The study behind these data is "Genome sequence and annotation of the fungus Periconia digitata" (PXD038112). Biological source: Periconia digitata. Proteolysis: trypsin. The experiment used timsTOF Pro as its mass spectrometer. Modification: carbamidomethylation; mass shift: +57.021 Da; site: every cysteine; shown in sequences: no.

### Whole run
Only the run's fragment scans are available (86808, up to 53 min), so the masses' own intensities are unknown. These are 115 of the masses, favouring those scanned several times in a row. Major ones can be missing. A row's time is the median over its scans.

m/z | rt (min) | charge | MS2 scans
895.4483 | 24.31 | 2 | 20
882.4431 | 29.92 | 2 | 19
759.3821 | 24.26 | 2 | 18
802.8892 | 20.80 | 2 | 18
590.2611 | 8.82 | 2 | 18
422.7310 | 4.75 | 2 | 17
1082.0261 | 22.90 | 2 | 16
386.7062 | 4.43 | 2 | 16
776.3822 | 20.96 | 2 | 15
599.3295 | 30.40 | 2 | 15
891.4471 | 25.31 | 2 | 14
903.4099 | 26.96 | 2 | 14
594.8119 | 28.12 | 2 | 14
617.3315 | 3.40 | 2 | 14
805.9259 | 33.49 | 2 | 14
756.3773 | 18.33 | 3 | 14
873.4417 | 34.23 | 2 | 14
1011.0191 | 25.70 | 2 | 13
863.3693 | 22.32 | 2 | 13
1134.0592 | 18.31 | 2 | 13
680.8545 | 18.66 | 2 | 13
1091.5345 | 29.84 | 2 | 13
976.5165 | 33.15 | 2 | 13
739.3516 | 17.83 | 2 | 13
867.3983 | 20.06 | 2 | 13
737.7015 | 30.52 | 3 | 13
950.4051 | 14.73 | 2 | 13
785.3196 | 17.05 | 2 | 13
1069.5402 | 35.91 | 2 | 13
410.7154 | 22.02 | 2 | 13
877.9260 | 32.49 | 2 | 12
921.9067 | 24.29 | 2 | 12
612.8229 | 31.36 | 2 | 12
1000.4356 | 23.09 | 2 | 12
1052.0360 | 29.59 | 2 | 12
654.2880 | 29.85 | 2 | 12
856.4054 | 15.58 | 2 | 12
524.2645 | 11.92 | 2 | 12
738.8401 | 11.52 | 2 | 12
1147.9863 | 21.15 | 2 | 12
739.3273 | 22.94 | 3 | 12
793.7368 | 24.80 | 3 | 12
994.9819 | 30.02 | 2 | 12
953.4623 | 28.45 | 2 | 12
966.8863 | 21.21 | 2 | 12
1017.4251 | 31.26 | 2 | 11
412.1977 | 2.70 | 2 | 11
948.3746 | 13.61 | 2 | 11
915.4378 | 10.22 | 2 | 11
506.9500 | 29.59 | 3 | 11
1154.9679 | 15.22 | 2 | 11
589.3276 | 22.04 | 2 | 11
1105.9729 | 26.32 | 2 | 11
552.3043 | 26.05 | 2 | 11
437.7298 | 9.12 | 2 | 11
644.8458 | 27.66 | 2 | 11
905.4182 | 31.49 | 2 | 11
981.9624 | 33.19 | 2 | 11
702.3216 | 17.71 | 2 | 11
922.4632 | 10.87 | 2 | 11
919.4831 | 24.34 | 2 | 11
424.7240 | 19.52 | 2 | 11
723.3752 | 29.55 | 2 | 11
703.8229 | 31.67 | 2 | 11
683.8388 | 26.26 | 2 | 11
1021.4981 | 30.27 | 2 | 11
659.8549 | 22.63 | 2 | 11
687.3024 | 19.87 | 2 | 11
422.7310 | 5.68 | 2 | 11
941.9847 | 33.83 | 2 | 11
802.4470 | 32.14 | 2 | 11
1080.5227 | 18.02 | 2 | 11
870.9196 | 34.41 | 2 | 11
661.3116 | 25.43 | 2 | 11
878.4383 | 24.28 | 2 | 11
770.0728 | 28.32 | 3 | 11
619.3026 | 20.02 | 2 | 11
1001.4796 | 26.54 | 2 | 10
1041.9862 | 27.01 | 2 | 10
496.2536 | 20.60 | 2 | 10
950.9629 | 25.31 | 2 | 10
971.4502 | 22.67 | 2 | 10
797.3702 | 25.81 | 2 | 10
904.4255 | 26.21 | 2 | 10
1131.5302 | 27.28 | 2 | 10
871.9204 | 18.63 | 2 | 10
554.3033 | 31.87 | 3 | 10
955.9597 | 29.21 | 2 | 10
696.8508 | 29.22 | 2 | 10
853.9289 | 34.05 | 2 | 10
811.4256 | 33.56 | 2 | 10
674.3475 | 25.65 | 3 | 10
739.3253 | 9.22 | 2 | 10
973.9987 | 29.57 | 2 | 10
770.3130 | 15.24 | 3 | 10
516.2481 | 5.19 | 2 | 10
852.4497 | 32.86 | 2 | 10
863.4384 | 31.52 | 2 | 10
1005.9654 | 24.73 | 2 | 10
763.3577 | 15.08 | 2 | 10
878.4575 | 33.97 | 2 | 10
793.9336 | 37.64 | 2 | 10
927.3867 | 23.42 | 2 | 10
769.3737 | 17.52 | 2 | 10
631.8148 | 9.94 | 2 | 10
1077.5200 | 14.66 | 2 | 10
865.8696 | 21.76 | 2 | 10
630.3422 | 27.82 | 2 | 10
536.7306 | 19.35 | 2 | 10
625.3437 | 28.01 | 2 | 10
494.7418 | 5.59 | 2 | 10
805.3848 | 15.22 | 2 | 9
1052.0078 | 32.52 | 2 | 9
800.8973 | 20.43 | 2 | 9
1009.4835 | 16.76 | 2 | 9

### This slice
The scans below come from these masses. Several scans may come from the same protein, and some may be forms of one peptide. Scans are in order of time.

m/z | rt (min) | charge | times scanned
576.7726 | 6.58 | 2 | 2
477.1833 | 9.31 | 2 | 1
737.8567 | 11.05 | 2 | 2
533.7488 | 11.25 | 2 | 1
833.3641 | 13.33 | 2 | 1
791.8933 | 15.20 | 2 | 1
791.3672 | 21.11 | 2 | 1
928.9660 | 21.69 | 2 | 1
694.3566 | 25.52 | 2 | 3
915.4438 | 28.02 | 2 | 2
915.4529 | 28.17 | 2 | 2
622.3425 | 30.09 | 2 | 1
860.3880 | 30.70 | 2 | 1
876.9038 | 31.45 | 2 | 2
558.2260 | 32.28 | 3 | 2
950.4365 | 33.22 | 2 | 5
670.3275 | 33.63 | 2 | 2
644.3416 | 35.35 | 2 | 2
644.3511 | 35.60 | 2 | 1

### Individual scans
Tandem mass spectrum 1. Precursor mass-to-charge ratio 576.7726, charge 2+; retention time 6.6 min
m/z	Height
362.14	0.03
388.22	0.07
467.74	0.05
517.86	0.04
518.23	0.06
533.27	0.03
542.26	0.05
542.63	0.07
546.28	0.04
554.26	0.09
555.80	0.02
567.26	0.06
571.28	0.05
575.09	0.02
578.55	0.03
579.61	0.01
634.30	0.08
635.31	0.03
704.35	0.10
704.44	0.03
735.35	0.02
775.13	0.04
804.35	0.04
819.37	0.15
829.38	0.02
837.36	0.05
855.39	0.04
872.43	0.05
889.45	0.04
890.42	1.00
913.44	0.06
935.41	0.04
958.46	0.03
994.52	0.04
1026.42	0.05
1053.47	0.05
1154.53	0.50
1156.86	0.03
Peak assignments: y5 = 546.28; y7 +GT = 704.35; y8 +D = 819.37; y9 +A = 890.42; y10 +Y = 1053.47; y10-18^2 = 518.23; b8-18 = 804.35
Candidates:
1. VYADGTNTPSK (very strong)

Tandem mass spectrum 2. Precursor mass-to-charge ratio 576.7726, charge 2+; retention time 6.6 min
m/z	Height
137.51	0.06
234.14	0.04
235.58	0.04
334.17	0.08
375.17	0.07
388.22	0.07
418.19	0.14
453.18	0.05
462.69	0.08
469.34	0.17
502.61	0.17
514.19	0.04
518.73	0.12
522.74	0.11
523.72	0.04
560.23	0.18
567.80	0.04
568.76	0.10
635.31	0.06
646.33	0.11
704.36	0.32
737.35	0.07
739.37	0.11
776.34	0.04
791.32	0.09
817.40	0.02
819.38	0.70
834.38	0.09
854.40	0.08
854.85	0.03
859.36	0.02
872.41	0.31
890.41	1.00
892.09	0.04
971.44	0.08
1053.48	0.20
The same precursor as scan 1 and at about the same time. Recurring here: that scan's y7, y8, y9 and y10.
Peak assignments: y2 +SK = 234.14; y7 = 704.36; y8 +D = 819.38; y9 +A = 890.41; y10 +Y = 1053.48; b3 +VYA = 334.17; y9-18 = 872.41; y10-17^2 = 518.73
Candidates:
1. VYADGTNTPSK (very strong)

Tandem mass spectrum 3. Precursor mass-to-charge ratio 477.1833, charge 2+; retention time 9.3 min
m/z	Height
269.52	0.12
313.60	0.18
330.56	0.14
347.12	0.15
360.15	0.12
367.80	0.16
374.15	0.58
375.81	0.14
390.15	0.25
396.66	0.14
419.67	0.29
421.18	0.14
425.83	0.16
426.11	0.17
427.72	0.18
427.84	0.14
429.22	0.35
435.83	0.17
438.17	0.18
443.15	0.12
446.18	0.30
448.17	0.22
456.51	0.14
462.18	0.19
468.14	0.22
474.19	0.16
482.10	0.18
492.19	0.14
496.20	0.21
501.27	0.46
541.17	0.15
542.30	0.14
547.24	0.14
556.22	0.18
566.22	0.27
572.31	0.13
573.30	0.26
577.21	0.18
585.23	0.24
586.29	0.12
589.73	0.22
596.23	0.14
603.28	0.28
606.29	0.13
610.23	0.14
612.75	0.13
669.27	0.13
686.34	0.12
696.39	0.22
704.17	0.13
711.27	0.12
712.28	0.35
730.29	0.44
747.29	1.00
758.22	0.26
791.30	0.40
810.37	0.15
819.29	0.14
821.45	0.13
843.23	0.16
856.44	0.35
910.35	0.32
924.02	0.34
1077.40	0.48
Peak assignments: no assignments
Candidates: unknown

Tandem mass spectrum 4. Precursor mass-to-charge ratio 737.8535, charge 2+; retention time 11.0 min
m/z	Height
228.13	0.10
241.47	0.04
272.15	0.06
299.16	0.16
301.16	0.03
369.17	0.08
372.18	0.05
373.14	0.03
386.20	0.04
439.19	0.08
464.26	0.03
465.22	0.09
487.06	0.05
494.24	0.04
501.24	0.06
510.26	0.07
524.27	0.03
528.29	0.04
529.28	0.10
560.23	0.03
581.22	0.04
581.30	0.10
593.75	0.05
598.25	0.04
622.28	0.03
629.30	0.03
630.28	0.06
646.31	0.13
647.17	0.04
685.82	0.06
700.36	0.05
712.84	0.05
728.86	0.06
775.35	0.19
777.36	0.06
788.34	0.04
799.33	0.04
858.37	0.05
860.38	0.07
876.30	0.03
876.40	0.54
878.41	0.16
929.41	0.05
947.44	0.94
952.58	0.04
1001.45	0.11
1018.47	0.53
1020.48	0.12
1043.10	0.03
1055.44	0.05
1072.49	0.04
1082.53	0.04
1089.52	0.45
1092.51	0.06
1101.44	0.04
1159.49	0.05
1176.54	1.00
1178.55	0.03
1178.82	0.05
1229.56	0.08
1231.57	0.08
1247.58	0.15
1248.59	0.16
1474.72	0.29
Peak assignments: y5 = 646.31; y6 +E = 775.35; y7 +T = 876.40; y8 +A = 947.44; y9 +A = 1018.47; y10 +A = 1089.52; y11 +S = 1176.54; y12 +A = 1247.58; b2 +NL = 228.13; b4 +AS = 386.20; b8 = 700.36; y3-17 = 372.18; y8-18^2 = 465.22; y9-17 = 1001.45; y10-17 = 1072.49; y12-18 = 1229.56; b4-17 = 369.17; b6-18 = 510.26; b7-18 = 581.30; precursor-18^2 = 728.86; y12 iso1 = 1248.59
Candidates:
1. NLASAAATEQEQNK (very strong)

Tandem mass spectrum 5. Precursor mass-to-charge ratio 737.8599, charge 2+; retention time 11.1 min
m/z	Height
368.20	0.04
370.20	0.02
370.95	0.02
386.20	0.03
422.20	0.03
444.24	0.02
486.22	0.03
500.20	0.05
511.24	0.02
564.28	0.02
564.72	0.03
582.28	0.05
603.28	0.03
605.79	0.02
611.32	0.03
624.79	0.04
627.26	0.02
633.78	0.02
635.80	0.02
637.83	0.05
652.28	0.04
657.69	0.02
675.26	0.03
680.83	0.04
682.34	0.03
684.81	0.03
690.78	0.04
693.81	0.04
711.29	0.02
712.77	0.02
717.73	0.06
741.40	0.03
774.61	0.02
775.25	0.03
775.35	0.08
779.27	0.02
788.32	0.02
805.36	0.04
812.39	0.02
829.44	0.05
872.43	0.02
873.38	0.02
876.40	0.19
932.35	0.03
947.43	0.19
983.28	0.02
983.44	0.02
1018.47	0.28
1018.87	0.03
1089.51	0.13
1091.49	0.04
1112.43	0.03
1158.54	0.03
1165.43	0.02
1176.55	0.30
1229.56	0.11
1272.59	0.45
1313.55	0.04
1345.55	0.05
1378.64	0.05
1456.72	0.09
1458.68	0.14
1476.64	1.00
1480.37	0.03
Same precursor as scan 4 and at about the same time. Recurring here: that scan's b4, y6, y7, y8, y9, y10 and y11.
Peak assignments: y6 = 775.35; y7 +T = 876.40; y8 +A = 947.43; y9 +A = 1018.47; y10 +A = 1089.51; y11 +S = 1176.55; y13^2 +LA = 680.83; b4 = 386.20; y11-18 = 1158.54; y12-18 = 1229.56; b4-18 = 368.20; b6-17 = 511.24; b7-17 = 582.28; b8-18 = 682.34; b9-17 = 812.39; internal QEQN = 500.20
Candidates:
1. NLASAAATEQEQNK (very strong)

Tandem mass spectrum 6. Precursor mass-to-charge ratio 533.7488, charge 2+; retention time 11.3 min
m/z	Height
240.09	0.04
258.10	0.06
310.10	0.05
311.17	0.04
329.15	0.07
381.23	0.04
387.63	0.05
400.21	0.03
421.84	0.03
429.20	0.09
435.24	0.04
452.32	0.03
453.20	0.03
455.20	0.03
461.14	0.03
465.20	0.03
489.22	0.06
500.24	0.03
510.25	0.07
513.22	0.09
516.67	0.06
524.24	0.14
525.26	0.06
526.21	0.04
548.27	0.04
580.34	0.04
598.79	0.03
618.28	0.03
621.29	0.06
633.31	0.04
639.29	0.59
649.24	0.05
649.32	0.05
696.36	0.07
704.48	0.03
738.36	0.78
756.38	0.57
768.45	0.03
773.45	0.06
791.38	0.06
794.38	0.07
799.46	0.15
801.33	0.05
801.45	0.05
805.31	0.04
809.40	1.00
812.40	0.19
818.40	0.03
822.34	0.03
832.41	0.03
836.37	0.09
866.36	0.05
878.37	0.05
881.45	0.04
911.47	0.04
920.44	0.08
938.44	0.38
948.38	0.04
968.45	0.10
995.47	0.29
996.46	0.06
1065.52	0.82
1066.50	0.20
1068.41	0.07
Peak assignments: y4 = 510.25; y5 +E = 639.29; y6 +V = 738.36; y7 +A = 809.40; y8 +E = 938.44; y9 +G = 995.47; b3 +AGE = 258.10; b4 +A = 329.15; y7-18 = 791.38; y8-18 = 920.44; b3-18 = 240.09; precursor = 1066.50; internal EAVE = 429.20
Candidates:
1. AGEAVEEAYK (very strong)

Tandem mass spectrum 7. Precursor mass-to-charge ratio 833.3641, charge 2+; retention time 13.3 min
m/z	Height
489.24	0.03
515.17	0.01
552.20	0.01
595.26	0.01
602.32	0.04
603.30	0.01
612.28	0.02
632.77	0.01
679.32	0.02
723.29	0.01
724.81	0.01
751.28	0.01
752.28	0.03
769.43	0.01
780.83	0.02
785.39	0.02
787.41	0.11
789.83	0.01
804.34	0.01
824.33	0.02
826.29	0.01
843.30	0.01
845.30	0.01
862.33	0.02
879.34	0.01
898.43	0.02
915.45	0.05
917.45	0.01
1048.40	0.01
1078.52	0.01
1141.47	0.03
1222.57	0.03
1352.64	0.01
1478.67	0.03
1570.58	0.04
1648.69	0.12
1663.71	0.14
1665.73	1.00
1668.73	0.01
Peak assignments: y4 = 489.24; y5 +L = 602.32; y7 +GQ = 787.41; y8 +Q = 915.45; y9 +Y = 1078.52; y11 +SG = 1222.57; b7 = 751.28; b8 +Q = 879.34; y8-17 = 898.43; precursor = 1665.73
Candidates:
1. EGQESGYQGQLQDAR (strong)

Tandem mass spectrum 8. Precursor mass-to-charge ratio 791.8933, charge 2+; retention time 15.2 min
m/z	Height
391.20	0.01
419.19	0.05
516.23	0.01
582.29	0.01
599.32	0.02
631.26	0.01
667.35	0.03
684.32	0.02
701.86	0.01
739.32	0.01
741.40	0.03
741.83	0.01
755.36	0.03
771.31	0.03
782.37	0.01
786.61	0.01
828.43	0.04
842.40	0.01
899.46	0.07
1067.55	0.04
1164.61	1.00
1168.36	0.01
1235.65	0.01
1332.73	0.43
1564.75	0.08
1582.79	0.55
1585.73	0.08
Peak assignments: y6 = 599.32; y8 +AA = 741.40; y9 +S = 828.43; y10 +A = 899.46; y12 +PA = 1067.55; y13 +P = 1164.61; y14 +A = 1235.65; b4 = 419.19; b8 = 755.36; b9 +S = 842.40; y16-17^2 = 701.86; precursor = 1582.79
Candidates:
1. YSPAPPAASAAPAANAR (very strong)

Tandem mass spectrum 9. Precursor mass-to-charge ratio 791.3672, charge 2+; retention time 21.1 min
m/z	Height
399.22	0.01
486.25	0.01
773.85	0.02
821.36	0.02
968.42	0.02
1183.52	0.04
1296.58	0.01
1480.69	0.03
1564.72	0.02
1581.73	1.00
Peak assignments: y7 = 821.36; y8 +F = 968.42; y10 +SQ = 1183.52; y11 +L = 1296.58; y13 +PS = 1480.69; b4 = 399.22; b5 +S = 486.25; precursor = 1581.73
Candidates:
1. TPSLSQFSNETDQK (strong)

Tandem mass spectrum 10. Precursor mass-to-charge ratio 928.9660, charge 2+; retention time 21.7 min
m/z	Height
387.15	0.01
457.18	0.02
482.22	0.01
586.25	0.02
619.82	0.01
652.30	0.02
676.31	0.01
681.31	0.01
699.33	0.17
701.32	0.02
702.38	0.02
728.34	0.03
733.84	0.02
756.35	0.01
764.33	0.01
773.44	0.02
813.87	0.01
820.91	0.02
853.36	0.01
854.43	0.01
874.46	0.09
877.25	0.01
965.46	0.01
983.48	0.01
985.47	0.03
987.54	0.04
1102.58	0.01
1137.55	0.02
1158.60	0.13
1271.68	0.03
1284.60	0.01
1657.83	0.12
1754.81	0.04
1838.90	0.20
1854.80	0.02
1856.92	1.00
Peak assignments: y6 = 702.38; y8 +TA = 874.46; y9 +L = 987.54; y11 +GN = 1158.60; y12 +I = 1271.68; y15 +QEE = 1657.83; b5 = 586.25; b6 +I = 699.33; b7 +G = 756.35; b9 +NL = 983.48; b12 +TAE = 1284.60; y15-17^2 = 820.91; b6-18 = 681.31; b8-17 = 853.36; b9-18 = 965.46; b11-18 = 1137.55; precursor = 1856.92; internal QEE = 387.15
Candidates:
1. AQQEEIGNLTAEQAQVK (very strong)

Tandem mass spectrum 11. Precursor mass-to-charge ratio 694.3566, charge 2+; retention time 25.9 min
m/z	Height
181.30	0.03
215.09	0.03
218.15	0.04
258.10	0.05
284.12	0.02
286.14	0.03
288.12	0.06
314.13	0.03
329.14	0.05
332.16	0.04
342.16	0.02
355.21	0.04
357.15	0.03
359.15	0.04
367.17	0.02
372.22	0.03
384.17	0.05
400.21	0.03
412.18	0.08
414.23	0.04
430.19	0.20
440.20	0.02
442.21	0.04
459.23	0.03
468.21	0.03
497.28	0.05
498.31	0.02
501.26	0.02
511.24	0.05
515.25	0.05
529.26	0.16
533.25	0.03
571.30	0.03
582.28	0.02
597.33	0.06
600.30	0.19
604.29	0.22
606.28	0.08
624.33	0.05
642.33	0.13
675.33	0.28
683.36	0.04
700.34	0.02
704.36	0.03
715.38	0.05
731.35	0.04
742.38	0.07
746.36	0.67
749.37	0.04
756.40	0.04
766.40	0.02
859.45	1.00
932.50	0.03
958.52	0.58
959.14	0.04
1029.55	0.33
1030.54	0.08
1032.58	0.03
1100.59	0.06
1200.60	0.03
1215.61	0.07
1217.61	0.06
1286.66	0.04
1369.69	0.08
Peak assignments: y2 +AK = 218.15; y5 +EAD = 533.25; y6 +A = 604.29; y7 +A = 675.33; y8 +A = 746.36; y9 +L = 859.45; y10 +V = 958.52; y11 +A = 1029.55; y12 +A = 1100.59; y13 +D = 1215.61; y14 +A = 1286.66; b3 +TAD = 288.12; b4 +A = 359.15; b5 +A = 430.19; b6 +V = 529.26; b7 +L = 642.33; y5-18 = 515.25; b5-18 = 412.18; b6-18 = 511.24; b7-18 = 624.33; b9-18 = 766.40; a6 = 501.26; internal ADAA = 329.14
Candidates:
1. TADAAVLAAAEADAK (very strong)

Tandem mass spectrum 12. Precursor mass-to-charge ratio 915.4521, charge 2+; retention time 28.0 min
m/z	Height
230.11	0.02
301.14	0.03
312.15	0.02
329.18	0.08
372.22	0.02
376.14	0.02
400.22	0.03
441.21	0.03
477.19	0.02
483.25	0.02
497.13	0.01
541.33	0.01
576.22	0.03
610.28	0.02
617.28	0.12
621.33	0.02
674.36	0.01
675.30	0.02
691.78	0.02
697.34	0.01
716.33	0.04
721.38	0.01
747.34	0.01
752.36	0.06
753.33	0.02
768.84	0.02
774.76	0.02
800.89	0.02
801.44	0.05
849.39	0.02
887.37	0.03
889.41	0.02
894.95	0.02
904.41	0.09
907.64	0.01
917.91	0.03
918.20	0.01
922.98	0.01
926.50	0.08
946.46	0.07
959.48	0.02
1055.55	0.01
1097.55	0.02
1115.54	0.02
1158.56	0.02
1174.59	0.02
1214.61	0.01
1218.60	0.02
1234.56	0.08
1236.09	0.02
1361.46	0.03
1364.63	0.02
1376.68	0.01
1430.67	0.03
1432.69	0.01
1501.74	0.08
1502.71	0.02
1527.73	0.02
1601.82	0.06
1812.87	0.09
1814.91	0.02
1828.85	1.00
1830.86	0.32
Peak assignments: y8 = 926.50; y9 +E = 1055.55; y10 +Y = 1218.60; y12 +PD = 1430.67; y13 +A = 1501.74; y14^2 +V = 800.89; b3 +TQV = 329.18; b4 +A = 400.22; b8 = 904.41; b3-17 = 312.15; b8-17 = 887.37; a4 = 372.22
Candidates:
1. TQVAPDYEPIVPTDER (strong)

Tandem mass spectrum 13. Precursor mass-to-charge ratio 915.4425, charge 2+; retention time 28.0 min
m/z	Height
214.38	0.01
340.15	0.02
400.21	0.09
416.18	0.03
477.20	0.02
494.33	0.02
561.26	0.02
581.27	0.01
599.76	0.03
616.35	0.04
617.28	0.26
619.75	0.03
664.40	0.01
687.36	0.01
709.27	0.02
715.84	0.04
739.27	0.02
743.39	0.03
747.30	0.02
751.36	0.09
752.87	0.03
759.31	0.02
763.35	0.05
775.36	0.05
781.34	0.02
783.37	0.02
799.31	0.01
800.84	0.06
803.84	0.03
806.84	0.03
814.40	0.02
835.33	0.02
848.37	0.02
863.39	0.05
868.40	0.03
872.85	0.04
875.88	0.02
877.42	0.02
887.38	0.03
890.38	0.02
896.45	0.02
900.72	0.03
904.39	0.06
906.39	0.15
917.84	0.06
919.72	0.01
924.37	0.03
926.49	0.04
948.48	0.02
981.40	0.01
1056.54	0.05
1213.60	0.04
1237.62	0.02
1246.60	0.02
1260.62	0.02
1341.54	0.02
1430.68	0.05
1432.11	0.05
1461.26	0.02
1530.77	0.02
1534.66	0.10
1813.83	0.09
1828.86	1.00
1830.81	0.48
Same precursor as scan 12 and at about the same time. Recurring here: scan 12's b4, b8, y8 and y12.
Peak assignments: y5 = 617.28; y8 +PIV = 926.49; y12 = 1430.68; y12^2 = 715.84; y13^2 +A = 751.36; b4 = 400.21; b7 +PDY = 775.36; b8 +E = 904.39; b11 +PIV = 1213.60; b8-17 = 887.38
Candidates:
1. TQVAPDYEPIVPTDER (strong)

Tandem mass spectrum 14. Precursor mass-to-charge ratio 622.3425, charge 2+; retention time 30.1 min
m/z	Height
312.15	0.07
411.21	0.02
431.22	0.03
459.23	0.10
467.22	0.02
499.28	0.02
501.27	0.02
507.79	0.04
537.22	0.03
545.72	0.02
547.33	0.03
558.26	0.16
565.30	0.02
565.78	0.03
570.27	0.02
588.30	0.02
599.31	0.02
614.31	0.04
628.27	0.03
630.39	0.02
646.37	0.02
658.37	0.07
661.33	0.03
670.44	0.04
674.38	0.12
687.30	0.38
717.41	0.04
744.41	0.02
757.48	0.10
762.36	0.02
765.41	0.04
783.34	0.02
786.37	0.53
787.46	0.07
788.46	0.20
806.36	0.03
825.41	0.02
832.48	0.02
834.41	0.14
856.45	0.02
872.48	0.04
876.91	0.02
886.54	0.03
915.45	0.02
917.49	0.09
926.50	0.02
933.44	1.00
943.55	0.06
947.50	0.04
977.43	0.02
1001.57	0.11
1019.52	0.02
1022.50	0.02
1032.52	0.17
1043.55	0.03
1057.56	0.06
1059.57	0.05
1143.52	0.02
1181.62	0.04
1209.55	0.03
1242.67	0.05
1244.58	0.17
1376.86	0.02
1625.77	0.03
Peak assignments: y6 = 674.38; y7 +L = 787.46; y8 +V = 886.54; y9 +D = 1001.57
Candidates:
1. ELDVLQNTLAK (weak)

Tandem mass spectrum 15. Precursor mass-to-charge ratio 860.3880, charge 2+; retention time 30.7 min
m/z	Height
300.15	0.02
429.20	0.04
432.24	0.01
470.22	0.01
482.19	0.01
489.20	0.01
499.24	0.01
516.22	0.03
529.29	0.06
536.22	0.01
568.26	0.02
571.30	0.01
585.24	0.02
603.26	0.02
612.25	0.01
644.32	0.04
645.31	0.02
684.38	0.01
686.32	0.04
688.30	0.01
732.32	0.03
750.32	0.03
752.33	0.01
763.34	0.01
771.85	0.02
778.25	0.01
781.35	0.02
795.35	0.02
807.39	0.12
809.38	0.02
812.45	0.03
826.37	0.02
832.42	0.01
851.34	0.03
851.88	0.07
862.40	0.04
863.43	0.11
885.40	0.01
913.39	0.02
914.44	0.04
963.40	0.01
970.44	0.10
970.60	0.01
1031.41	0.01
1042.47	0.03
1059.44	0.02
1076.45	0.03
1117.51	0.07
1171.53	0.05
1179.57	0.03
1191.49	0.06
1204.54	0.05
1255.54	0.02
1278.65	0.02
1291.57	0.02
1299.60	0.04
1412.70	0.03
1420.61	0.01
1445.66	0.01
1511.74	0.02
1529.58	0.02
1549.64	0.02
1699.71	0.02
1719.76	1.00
Peak assignments: y4 = 432.24; y5 +P = 529.29; y6 +D = 644.32; y7 +Y = 807.39; y8 +Y = 970.44; y9 +F = 1117.51; y10 +S = 1204.54; y11 +S = 1291.57; y12 +E = 1420.61; y13 +E = 1549.64; b3 +LGE = 300.15; b4 +E = 429.20; b5 +S = 516.22; b6 +S = 603.26; b7 +F = 750.32; b8 +Y = 913.39; b9 +Y = 1076.45; b10 +D = 1191.49; y14-17^2 = 795.35; b6-18 = 585.24; b7-18 = 732.32; precursor-17^2 = 851.88; precursor = 1719.76
Candidates:
1. LGEESSFYYDPDLGK (very strong)

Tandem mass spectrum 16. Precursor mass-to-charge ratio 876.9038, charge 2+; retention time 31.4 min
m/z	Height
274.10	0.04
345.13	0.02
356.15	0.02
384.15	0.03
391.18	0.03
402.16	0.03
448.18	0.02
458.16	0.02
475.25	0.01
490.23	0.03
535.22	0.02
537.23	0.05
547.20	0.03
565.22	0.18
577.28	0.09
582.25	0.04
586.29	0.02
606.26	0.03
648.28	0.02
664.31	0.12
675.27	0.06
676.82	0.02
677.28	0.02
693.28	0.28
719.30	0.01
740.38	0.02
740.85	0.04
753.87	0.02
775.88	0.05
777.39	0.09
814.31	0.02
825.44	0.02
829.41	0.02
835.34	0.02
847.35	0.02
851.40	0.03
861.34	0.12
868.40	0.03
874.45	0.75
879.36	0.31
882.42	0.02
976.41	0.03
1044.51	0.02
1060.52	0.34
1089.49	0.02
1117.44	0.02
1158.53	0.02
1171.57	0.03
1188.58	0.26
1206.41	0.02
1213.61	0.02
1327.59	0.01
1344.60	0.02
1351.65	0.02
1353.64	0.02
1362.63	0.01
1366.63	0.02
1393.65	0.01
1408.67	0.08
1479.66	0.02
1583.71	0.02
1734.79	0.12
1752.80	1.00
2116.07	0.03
Peak assignments: y3 +DEK = 391.18; y5 +SV = 577.28; y6 +S = 664.31; y7 +L = 777.39; y8 +P = 874.45; y9 +W = 1060.52; y10 +Q = 1188.58; y11 +Y = 1351.65; y12 +G = 1408.67; y14^2 +AA = 775.88; b3 +SDA = 274.10; b4 +A = 345.13; b5 +G = 402.16; b6 +Y = 565.22; b7 +Q = 693.28; b8 +W = 879.36; b9 +P = 976.41; b10 +L = 1089.49; b13 +SSV = 1362.63; y10-17 = 1171.57; y10-17^2 = 586.29; b5-18 = 384.15; b7-18 = 675.27; b8-18 = 861.34; b11-18 = 1158.53; b13-18 = 1344.60; a6 = 537.23; precursor-17^2 = 868.40; precursor = 1752.80
Candidates:
1. SDAAGYQWPLSSVDEK (very strong)

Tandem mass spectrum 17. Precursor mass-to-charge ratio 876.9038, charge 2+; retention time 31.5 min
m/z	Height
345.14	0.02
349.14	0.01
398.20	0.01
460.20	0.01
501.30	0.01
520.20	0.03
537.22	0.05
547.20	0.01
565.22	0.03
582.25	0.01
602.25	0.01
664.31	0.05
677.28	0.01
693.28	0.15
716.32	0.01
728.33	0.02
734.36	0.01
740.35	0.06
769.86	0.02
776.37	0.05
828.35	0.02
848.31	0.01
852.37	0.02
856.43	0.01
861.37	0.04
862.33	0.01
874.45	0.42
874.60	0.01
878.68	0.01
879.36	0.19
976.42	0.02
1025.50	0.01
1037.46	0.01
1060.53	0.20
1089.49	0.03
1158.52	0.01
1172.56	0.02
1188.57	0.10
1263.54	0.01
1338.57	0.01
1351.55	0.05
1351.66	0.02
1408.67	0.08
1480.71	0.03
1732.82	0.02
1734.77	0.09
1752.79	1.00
The same precursor as scan 16 and at about the same time. The peaks in common include scan 16's b9, b10, y6, y8, y9, y10, y11 and y12.
Peak assignments: y6 = 664.31; y8 +PL = 874.45; y9 +W = 1060.53; y10 +Q = 1188.57; y11 +Y = 1351.66; y12 +G = 1408.67; y13^2 +A = 740.35; b4 = 345.14; b6 +GY = 565.22; b7 +Q = 693.28; b8 +W = 879.36; b9 +P = 976.42; b10 +L = 1089.49; b12 +SS = 1263.54; y8-18 = 856.43; b6-18 = 547.20; b8-17 = 862.33; b11-18 = 1158.52; a6 = 537.22; precursor = 1752.79
Candidates:
1. SDAAGYQWPLSSVDEK (very strong)

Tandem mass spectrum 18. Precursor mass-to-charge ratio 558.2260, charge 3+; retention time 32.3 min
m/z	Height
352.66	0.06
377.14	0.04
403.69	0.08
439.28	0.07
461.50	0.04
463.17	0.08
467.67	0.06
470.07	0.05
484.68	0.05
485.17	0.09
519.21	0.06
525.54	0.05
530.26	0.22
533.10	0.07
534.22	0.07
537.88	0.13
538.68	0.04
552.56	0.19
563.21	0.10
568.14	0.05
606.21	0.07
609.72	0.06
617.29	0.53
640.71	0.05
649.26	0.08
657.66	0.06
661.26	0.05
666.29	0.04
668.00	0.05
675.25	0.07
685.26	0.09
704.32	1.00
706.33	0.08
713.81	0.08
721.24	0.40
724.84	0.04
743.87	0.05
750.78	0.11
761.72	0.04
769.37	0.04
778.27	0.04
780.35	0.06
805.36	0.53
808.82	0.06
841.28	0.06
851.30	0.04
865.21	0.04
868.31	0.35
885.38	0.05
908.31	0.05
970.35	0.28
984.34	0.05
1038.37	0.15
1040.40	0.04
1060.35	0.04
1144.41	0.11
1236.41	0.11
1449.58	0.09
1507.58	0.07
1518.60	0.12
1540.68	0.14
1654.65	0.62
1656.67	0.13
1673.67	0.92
Peak assignments: y4 = 530.26; y5 +S = 617.29; y6 +S = 704.32; y6^2 = 352.66; y7 +T = 805.36; y13 = 1518.60; b6 = 606.21; b7 +D = 721.24; b8 +F = 868.31; b10-18 = 1038.37; precursor-17^3 = 552.56
Candidates:
1. GPAVLDDFTSSYGYK + an iron(III) ion in place of three protons (+52.911 Da) (site open) (strong)

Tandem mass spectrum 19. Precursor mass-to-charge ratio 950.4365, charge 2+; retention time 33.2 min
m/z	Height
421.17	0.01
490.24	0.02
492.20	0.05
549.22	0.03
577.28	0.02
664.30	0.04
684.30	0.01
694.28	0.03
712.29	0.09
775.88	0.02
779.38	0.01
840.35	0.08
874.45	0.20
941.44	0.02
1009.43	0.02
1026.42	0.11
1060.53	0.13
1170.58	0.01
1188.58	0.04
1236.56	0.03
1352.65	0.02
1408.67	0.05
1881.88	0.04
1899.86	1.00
Against scan 16, this peptide measures about 147.07 Da heavier. The peaks in common include scan 16's y5, y6, y8, y9, y10, y12 and y14^2. Moved by the same mass: that scan's b3 to 421.17 (b4 here), b4 to 492.20 (b5 here), b5 to 549.22 (b6 here), b6 to 712.29 (b7 here), b7 to 840.35 (b8 here).
Peak assignments: y4 = 490.24; y5 +S = 577.28; y6 +S = 664.30; y8 +PL = 874.45; y9 +W = 1060.53; y10 +Q = 1188.58; y12 +GY = 1408.67; y14^2 +AA = 775.88; b4 = 421.17; b5 +A = 492.20; b6 +G = 549.22; b7 +Y = 712.29; b8 +Q = 840.35; b9 +W = 1026.42; b11 +PL = 1236.56; y10-18 = 1170.58; b7-18 = 694.28; a7 = 684.30; precursor-18^2 = 941.44; precursor = 1899.86
Candidates:
1. FSDAAGYQWPLSSVDEK (very strong)

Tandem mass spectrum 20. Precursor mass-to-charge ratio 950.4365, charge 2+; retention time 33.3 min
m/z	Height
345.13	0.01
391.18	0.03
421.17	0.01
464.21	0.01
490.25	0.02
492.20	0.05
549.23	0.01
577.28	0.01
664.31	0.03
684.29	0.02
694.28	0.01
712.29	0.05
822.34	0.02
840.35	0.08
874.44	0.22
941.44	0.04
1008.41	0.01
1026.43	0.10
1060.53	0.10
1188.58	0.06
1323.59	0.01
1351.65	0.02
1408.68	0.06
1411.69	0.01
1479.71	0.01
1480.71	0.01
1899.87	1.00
The same precursor as scan 19 and at about the same time. The peaks in common include that scan's b9, y4, y5, y6, y8, y9, y10 and y12.
Peak assignments: y3 +DEK = 391.18; y4 +V = 490.25; y5 +S = 577.28; y6 +S = 664.31; y8 +PL = 874.44; y9 +W = 1060.53; y10 +Q = 1188.58; y11 +Y = 1351.65; y12 +G = 1408.68; y13 +A = 1479.71; b4 = 421.17; b5 +A = 492.20; b6 +G = 549.23; b7 +Y = 712.29; b8 +Q = 840.35; b9 +W = 1026.43; b12 +PLS = 1323.59; b7-18 = 694.28; b8-18 = 822.34; b9-18 = 1008.41; a7 = 684.29; precursor-18^2 = 941.44; precursor = 1899.87; y13 iso1 = 1480.71
Candidates:
1. FSDAAGYQWPLSSVDEK (very strong)

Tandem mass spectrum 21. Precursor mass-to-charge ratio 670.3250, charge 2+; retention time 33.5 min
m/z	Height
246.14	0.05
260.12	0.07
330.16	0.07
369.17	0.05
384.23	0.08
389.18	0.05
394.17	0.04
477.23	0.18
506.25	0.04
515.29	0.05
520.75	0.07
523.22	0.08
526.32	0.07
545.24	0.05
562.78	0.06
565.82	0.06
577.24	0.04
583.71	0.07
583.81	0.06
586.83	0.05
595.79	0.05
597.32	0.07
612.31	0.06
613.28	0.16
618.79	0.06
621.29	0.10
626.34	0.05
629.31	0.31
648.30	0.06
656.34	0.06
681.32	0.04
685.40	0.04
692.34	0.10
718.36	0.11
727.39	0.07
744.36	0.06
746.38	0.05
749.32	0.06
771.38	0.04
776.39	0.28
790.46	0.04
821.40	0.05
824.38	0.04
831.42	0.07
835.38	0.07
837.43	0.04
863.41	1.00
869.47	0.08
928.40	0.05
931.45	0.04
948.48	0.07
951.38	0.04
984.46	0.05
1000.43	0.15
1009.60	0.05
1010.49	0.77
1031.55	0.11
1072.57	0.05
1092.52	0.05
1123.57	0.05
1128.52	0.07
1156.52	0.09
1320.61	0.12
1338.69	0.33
Peak assignments: y5 = 515.29; y6 +N = 629.31; y7 +F = 776.39; y8 +S = 863.41; y9 +F = 1010.49; y10 +L = 1123.57; b3 +DTL = 330.16; b4 +F = 477.23
Candidates:
1. DTLFSFNPAAEK (very strong)

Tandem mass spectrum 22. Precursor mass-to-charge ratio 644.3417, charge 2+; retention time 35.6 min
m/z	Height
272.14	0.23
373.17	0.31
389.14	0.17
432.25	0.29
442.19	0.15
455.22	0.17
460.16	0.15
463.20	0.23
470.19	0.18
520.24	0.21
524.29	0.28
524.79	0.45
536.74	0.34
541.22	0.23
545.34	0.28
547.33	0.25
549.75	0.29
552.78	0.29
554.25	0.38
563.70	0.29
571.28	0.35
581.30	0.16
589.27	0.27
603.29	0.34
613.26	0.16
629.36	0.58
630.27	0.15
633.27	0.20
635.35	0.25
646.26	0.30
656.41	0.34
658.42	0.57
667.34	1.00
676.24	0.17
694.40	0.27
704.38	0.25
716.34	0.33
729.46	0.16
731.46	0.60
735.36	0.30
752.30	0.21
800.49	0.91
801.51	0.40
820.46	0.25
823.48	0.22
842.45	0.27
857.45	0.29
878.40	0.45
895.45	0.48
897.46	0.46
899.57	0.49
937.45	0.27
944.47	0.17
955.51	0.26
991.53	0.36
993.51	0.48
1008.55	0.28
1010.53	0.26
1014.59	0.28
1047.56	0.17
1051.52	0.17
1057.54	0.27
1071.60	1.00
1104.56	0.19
Peak assignments: y4 = 432.25; y5 +L = 545.34; y6 +L = 658.42; y7 +A = 729.46; y8 +A = 800.49; y9 +V = 899.57; y10 +D = 1014.59; y11 +G = 1071.60; b4 = 389.14; b7 +VAA = 630.27; b5-18 = 470.19; b6-18 = 541.22; precursor-18^2 = 635.35
Candidates:
1. SEGDVAALLSLGR (very strong)

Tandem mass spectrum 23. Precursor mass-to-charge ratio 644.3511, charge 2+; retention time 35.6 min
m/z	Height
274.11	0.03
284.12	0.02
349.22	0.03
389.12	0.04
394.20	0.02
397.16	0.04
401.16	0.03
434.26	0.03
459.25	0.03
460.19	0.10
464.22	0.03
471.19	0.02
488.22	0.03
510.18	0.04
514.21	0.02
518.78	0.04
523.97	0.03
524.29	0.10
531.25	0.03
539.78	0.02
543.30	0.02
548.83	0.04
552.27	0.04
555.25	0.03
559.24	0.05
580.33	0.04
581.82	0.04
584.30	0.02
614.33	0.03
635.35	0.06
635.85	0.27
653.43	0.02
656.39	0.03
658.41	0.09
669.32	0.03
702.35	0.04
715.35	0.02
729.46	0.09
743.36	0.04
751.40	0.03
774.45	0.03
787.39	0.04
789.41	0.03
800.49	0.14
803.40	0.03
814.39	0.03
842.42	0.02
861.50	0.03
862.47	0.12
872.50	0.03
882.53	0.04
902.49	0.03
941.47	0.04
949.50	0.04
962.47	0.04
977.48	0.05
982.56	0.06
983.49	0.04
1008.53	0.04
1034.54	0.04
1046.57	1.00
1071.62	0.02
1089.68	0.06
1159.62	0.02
Same precursor as scan 22 and at about the same time. Recurring here: that scan's b4, y7, y8 and y11.
Peak assignments: y7 = 729.46; y8 +A = 800.49; y11 +GDV = 1071.62; b3 +SEG = 274.11; b4 +D = 389.12; b6 +VA = 559.24; b8 +AL = 743.36; y9-17 = 882.53; precursor-18^2 = 635.35
Candidates:
1. SEGDVAALLSLGR (strong)

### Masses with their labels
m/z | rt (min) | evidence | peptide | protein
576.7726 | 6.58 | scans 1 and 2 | VYADGTNTPSK | Actin-related protein 2/3 complex subunit 3 (A0A9W4UBW7)
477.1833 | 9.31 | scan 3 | not assigned | -
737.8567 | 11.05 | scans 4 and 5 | NLASAAATEQEQNK | Structural maintenance of chromosomes protein (A0A9W4UMA0)
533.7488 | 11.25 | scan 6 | AGEAVEEAYK | NAT10
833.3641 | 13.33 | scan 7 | EGQESGYQGQLQDAR | Structural maintenance of chromosomes protein (A0A9W4UMA0)
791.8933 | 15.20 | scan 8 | YSPAPPAASAAPAANAR | Protein transport protein sec16 (A0A9W4U7S9)
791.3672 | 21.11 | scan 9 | TPSLSQFSNETDQK | Protein transport protein sec16 (A0A9W4U7S9)
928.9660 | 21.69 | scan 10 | AQQEEIGNLTAEQAQVK | Structural maintenance of chromosomes protein (A0A9W4UMA0)
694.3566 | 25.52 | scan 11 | TADAAVLAAAEADAK | Protein transport protein sec16 (A0A9W4U7S9)
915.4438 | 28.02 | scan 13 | TQVAPDYEPIVPTDER | Protein transport protein sec16 (A0A9W4U7S9)
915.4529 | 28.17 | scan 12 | TQVAPDYEPIVPTDER | Protein transport protein sec16 (A0A9W4U7S9)
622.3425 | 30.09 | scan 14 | ELDVLQNTLAK (uncertain) | Structural maintenance of chromosomes protein (A0A9W4UMA0), if the peptide is right
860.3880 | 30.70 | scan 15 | LGEESSFYYDPDLGK | Protein transport protein sec16 (A0A9W4U7S9)
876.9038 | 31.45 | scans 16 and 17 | SDAAGYQWPLSSVDEK | Glucose-6-phosphate 1-dehydrogenase (A0A9W4UBU6)
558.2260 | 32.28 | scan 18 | GPAVLDDFTSSYGYK with an iron(III) ion in place of three protons (+52.911 Da) (unlocalised) | Glucose-6-phosphate 1-dehydrogenase (A0A9W4UBU6)
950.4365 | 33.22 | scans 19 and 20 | FSDAAGYQWPLSSVDEK | Glucose-6-phosphate 1-dehydrogenase (A0A9W4UBU6)
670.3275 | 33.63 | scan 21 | DTLFSFNPAAEK | NAT10
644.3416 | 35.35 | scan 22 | SEGDVAALLSLGR | Protein transport protein sec16 (A0A9W4U7S9)
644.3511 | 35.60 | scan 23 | SEGDVAALLSLGR | Protein transport protein sec16 (A0A9W4U7S9)

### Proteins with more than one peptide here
- Scans 4, 5, 7 and 10: 3 peptides of Structural maintenance of chromosomes protein (PDIGIT_LOCUS10578, A0A9W4UMA0). These scans cover residues 393-421 and 851-867 of its 1179 residues. Scan 14 may belong here too.
- Scans 6 and 21: 2 peptides of RNA cytidine acetyltransferase (NAT10, A0A9W4U557). These scans cover residues 524-535 and 1042-1051 of its 1069 residues.
- Scans 8, 9, 11, 12, 13, 15, 22 and 23: 6 peptides of Protein transport protein sec16 (PDIGIT_LOCUS4034, A0A9W4U7S9). These scans cover residues 594-610, 827-842, 939-952, 1150-1162, 1587-1601 and 1634-1648 of its 1799 residues.
- Scans 16, 17, 18, 19 and 20: 3 peptides of Glucose-6-phosphate 1-dehydrogenase (PDIGIT_LOCUS6384, A0A9W4UBU6). These scans cover residues 478-509 of its 510 residues.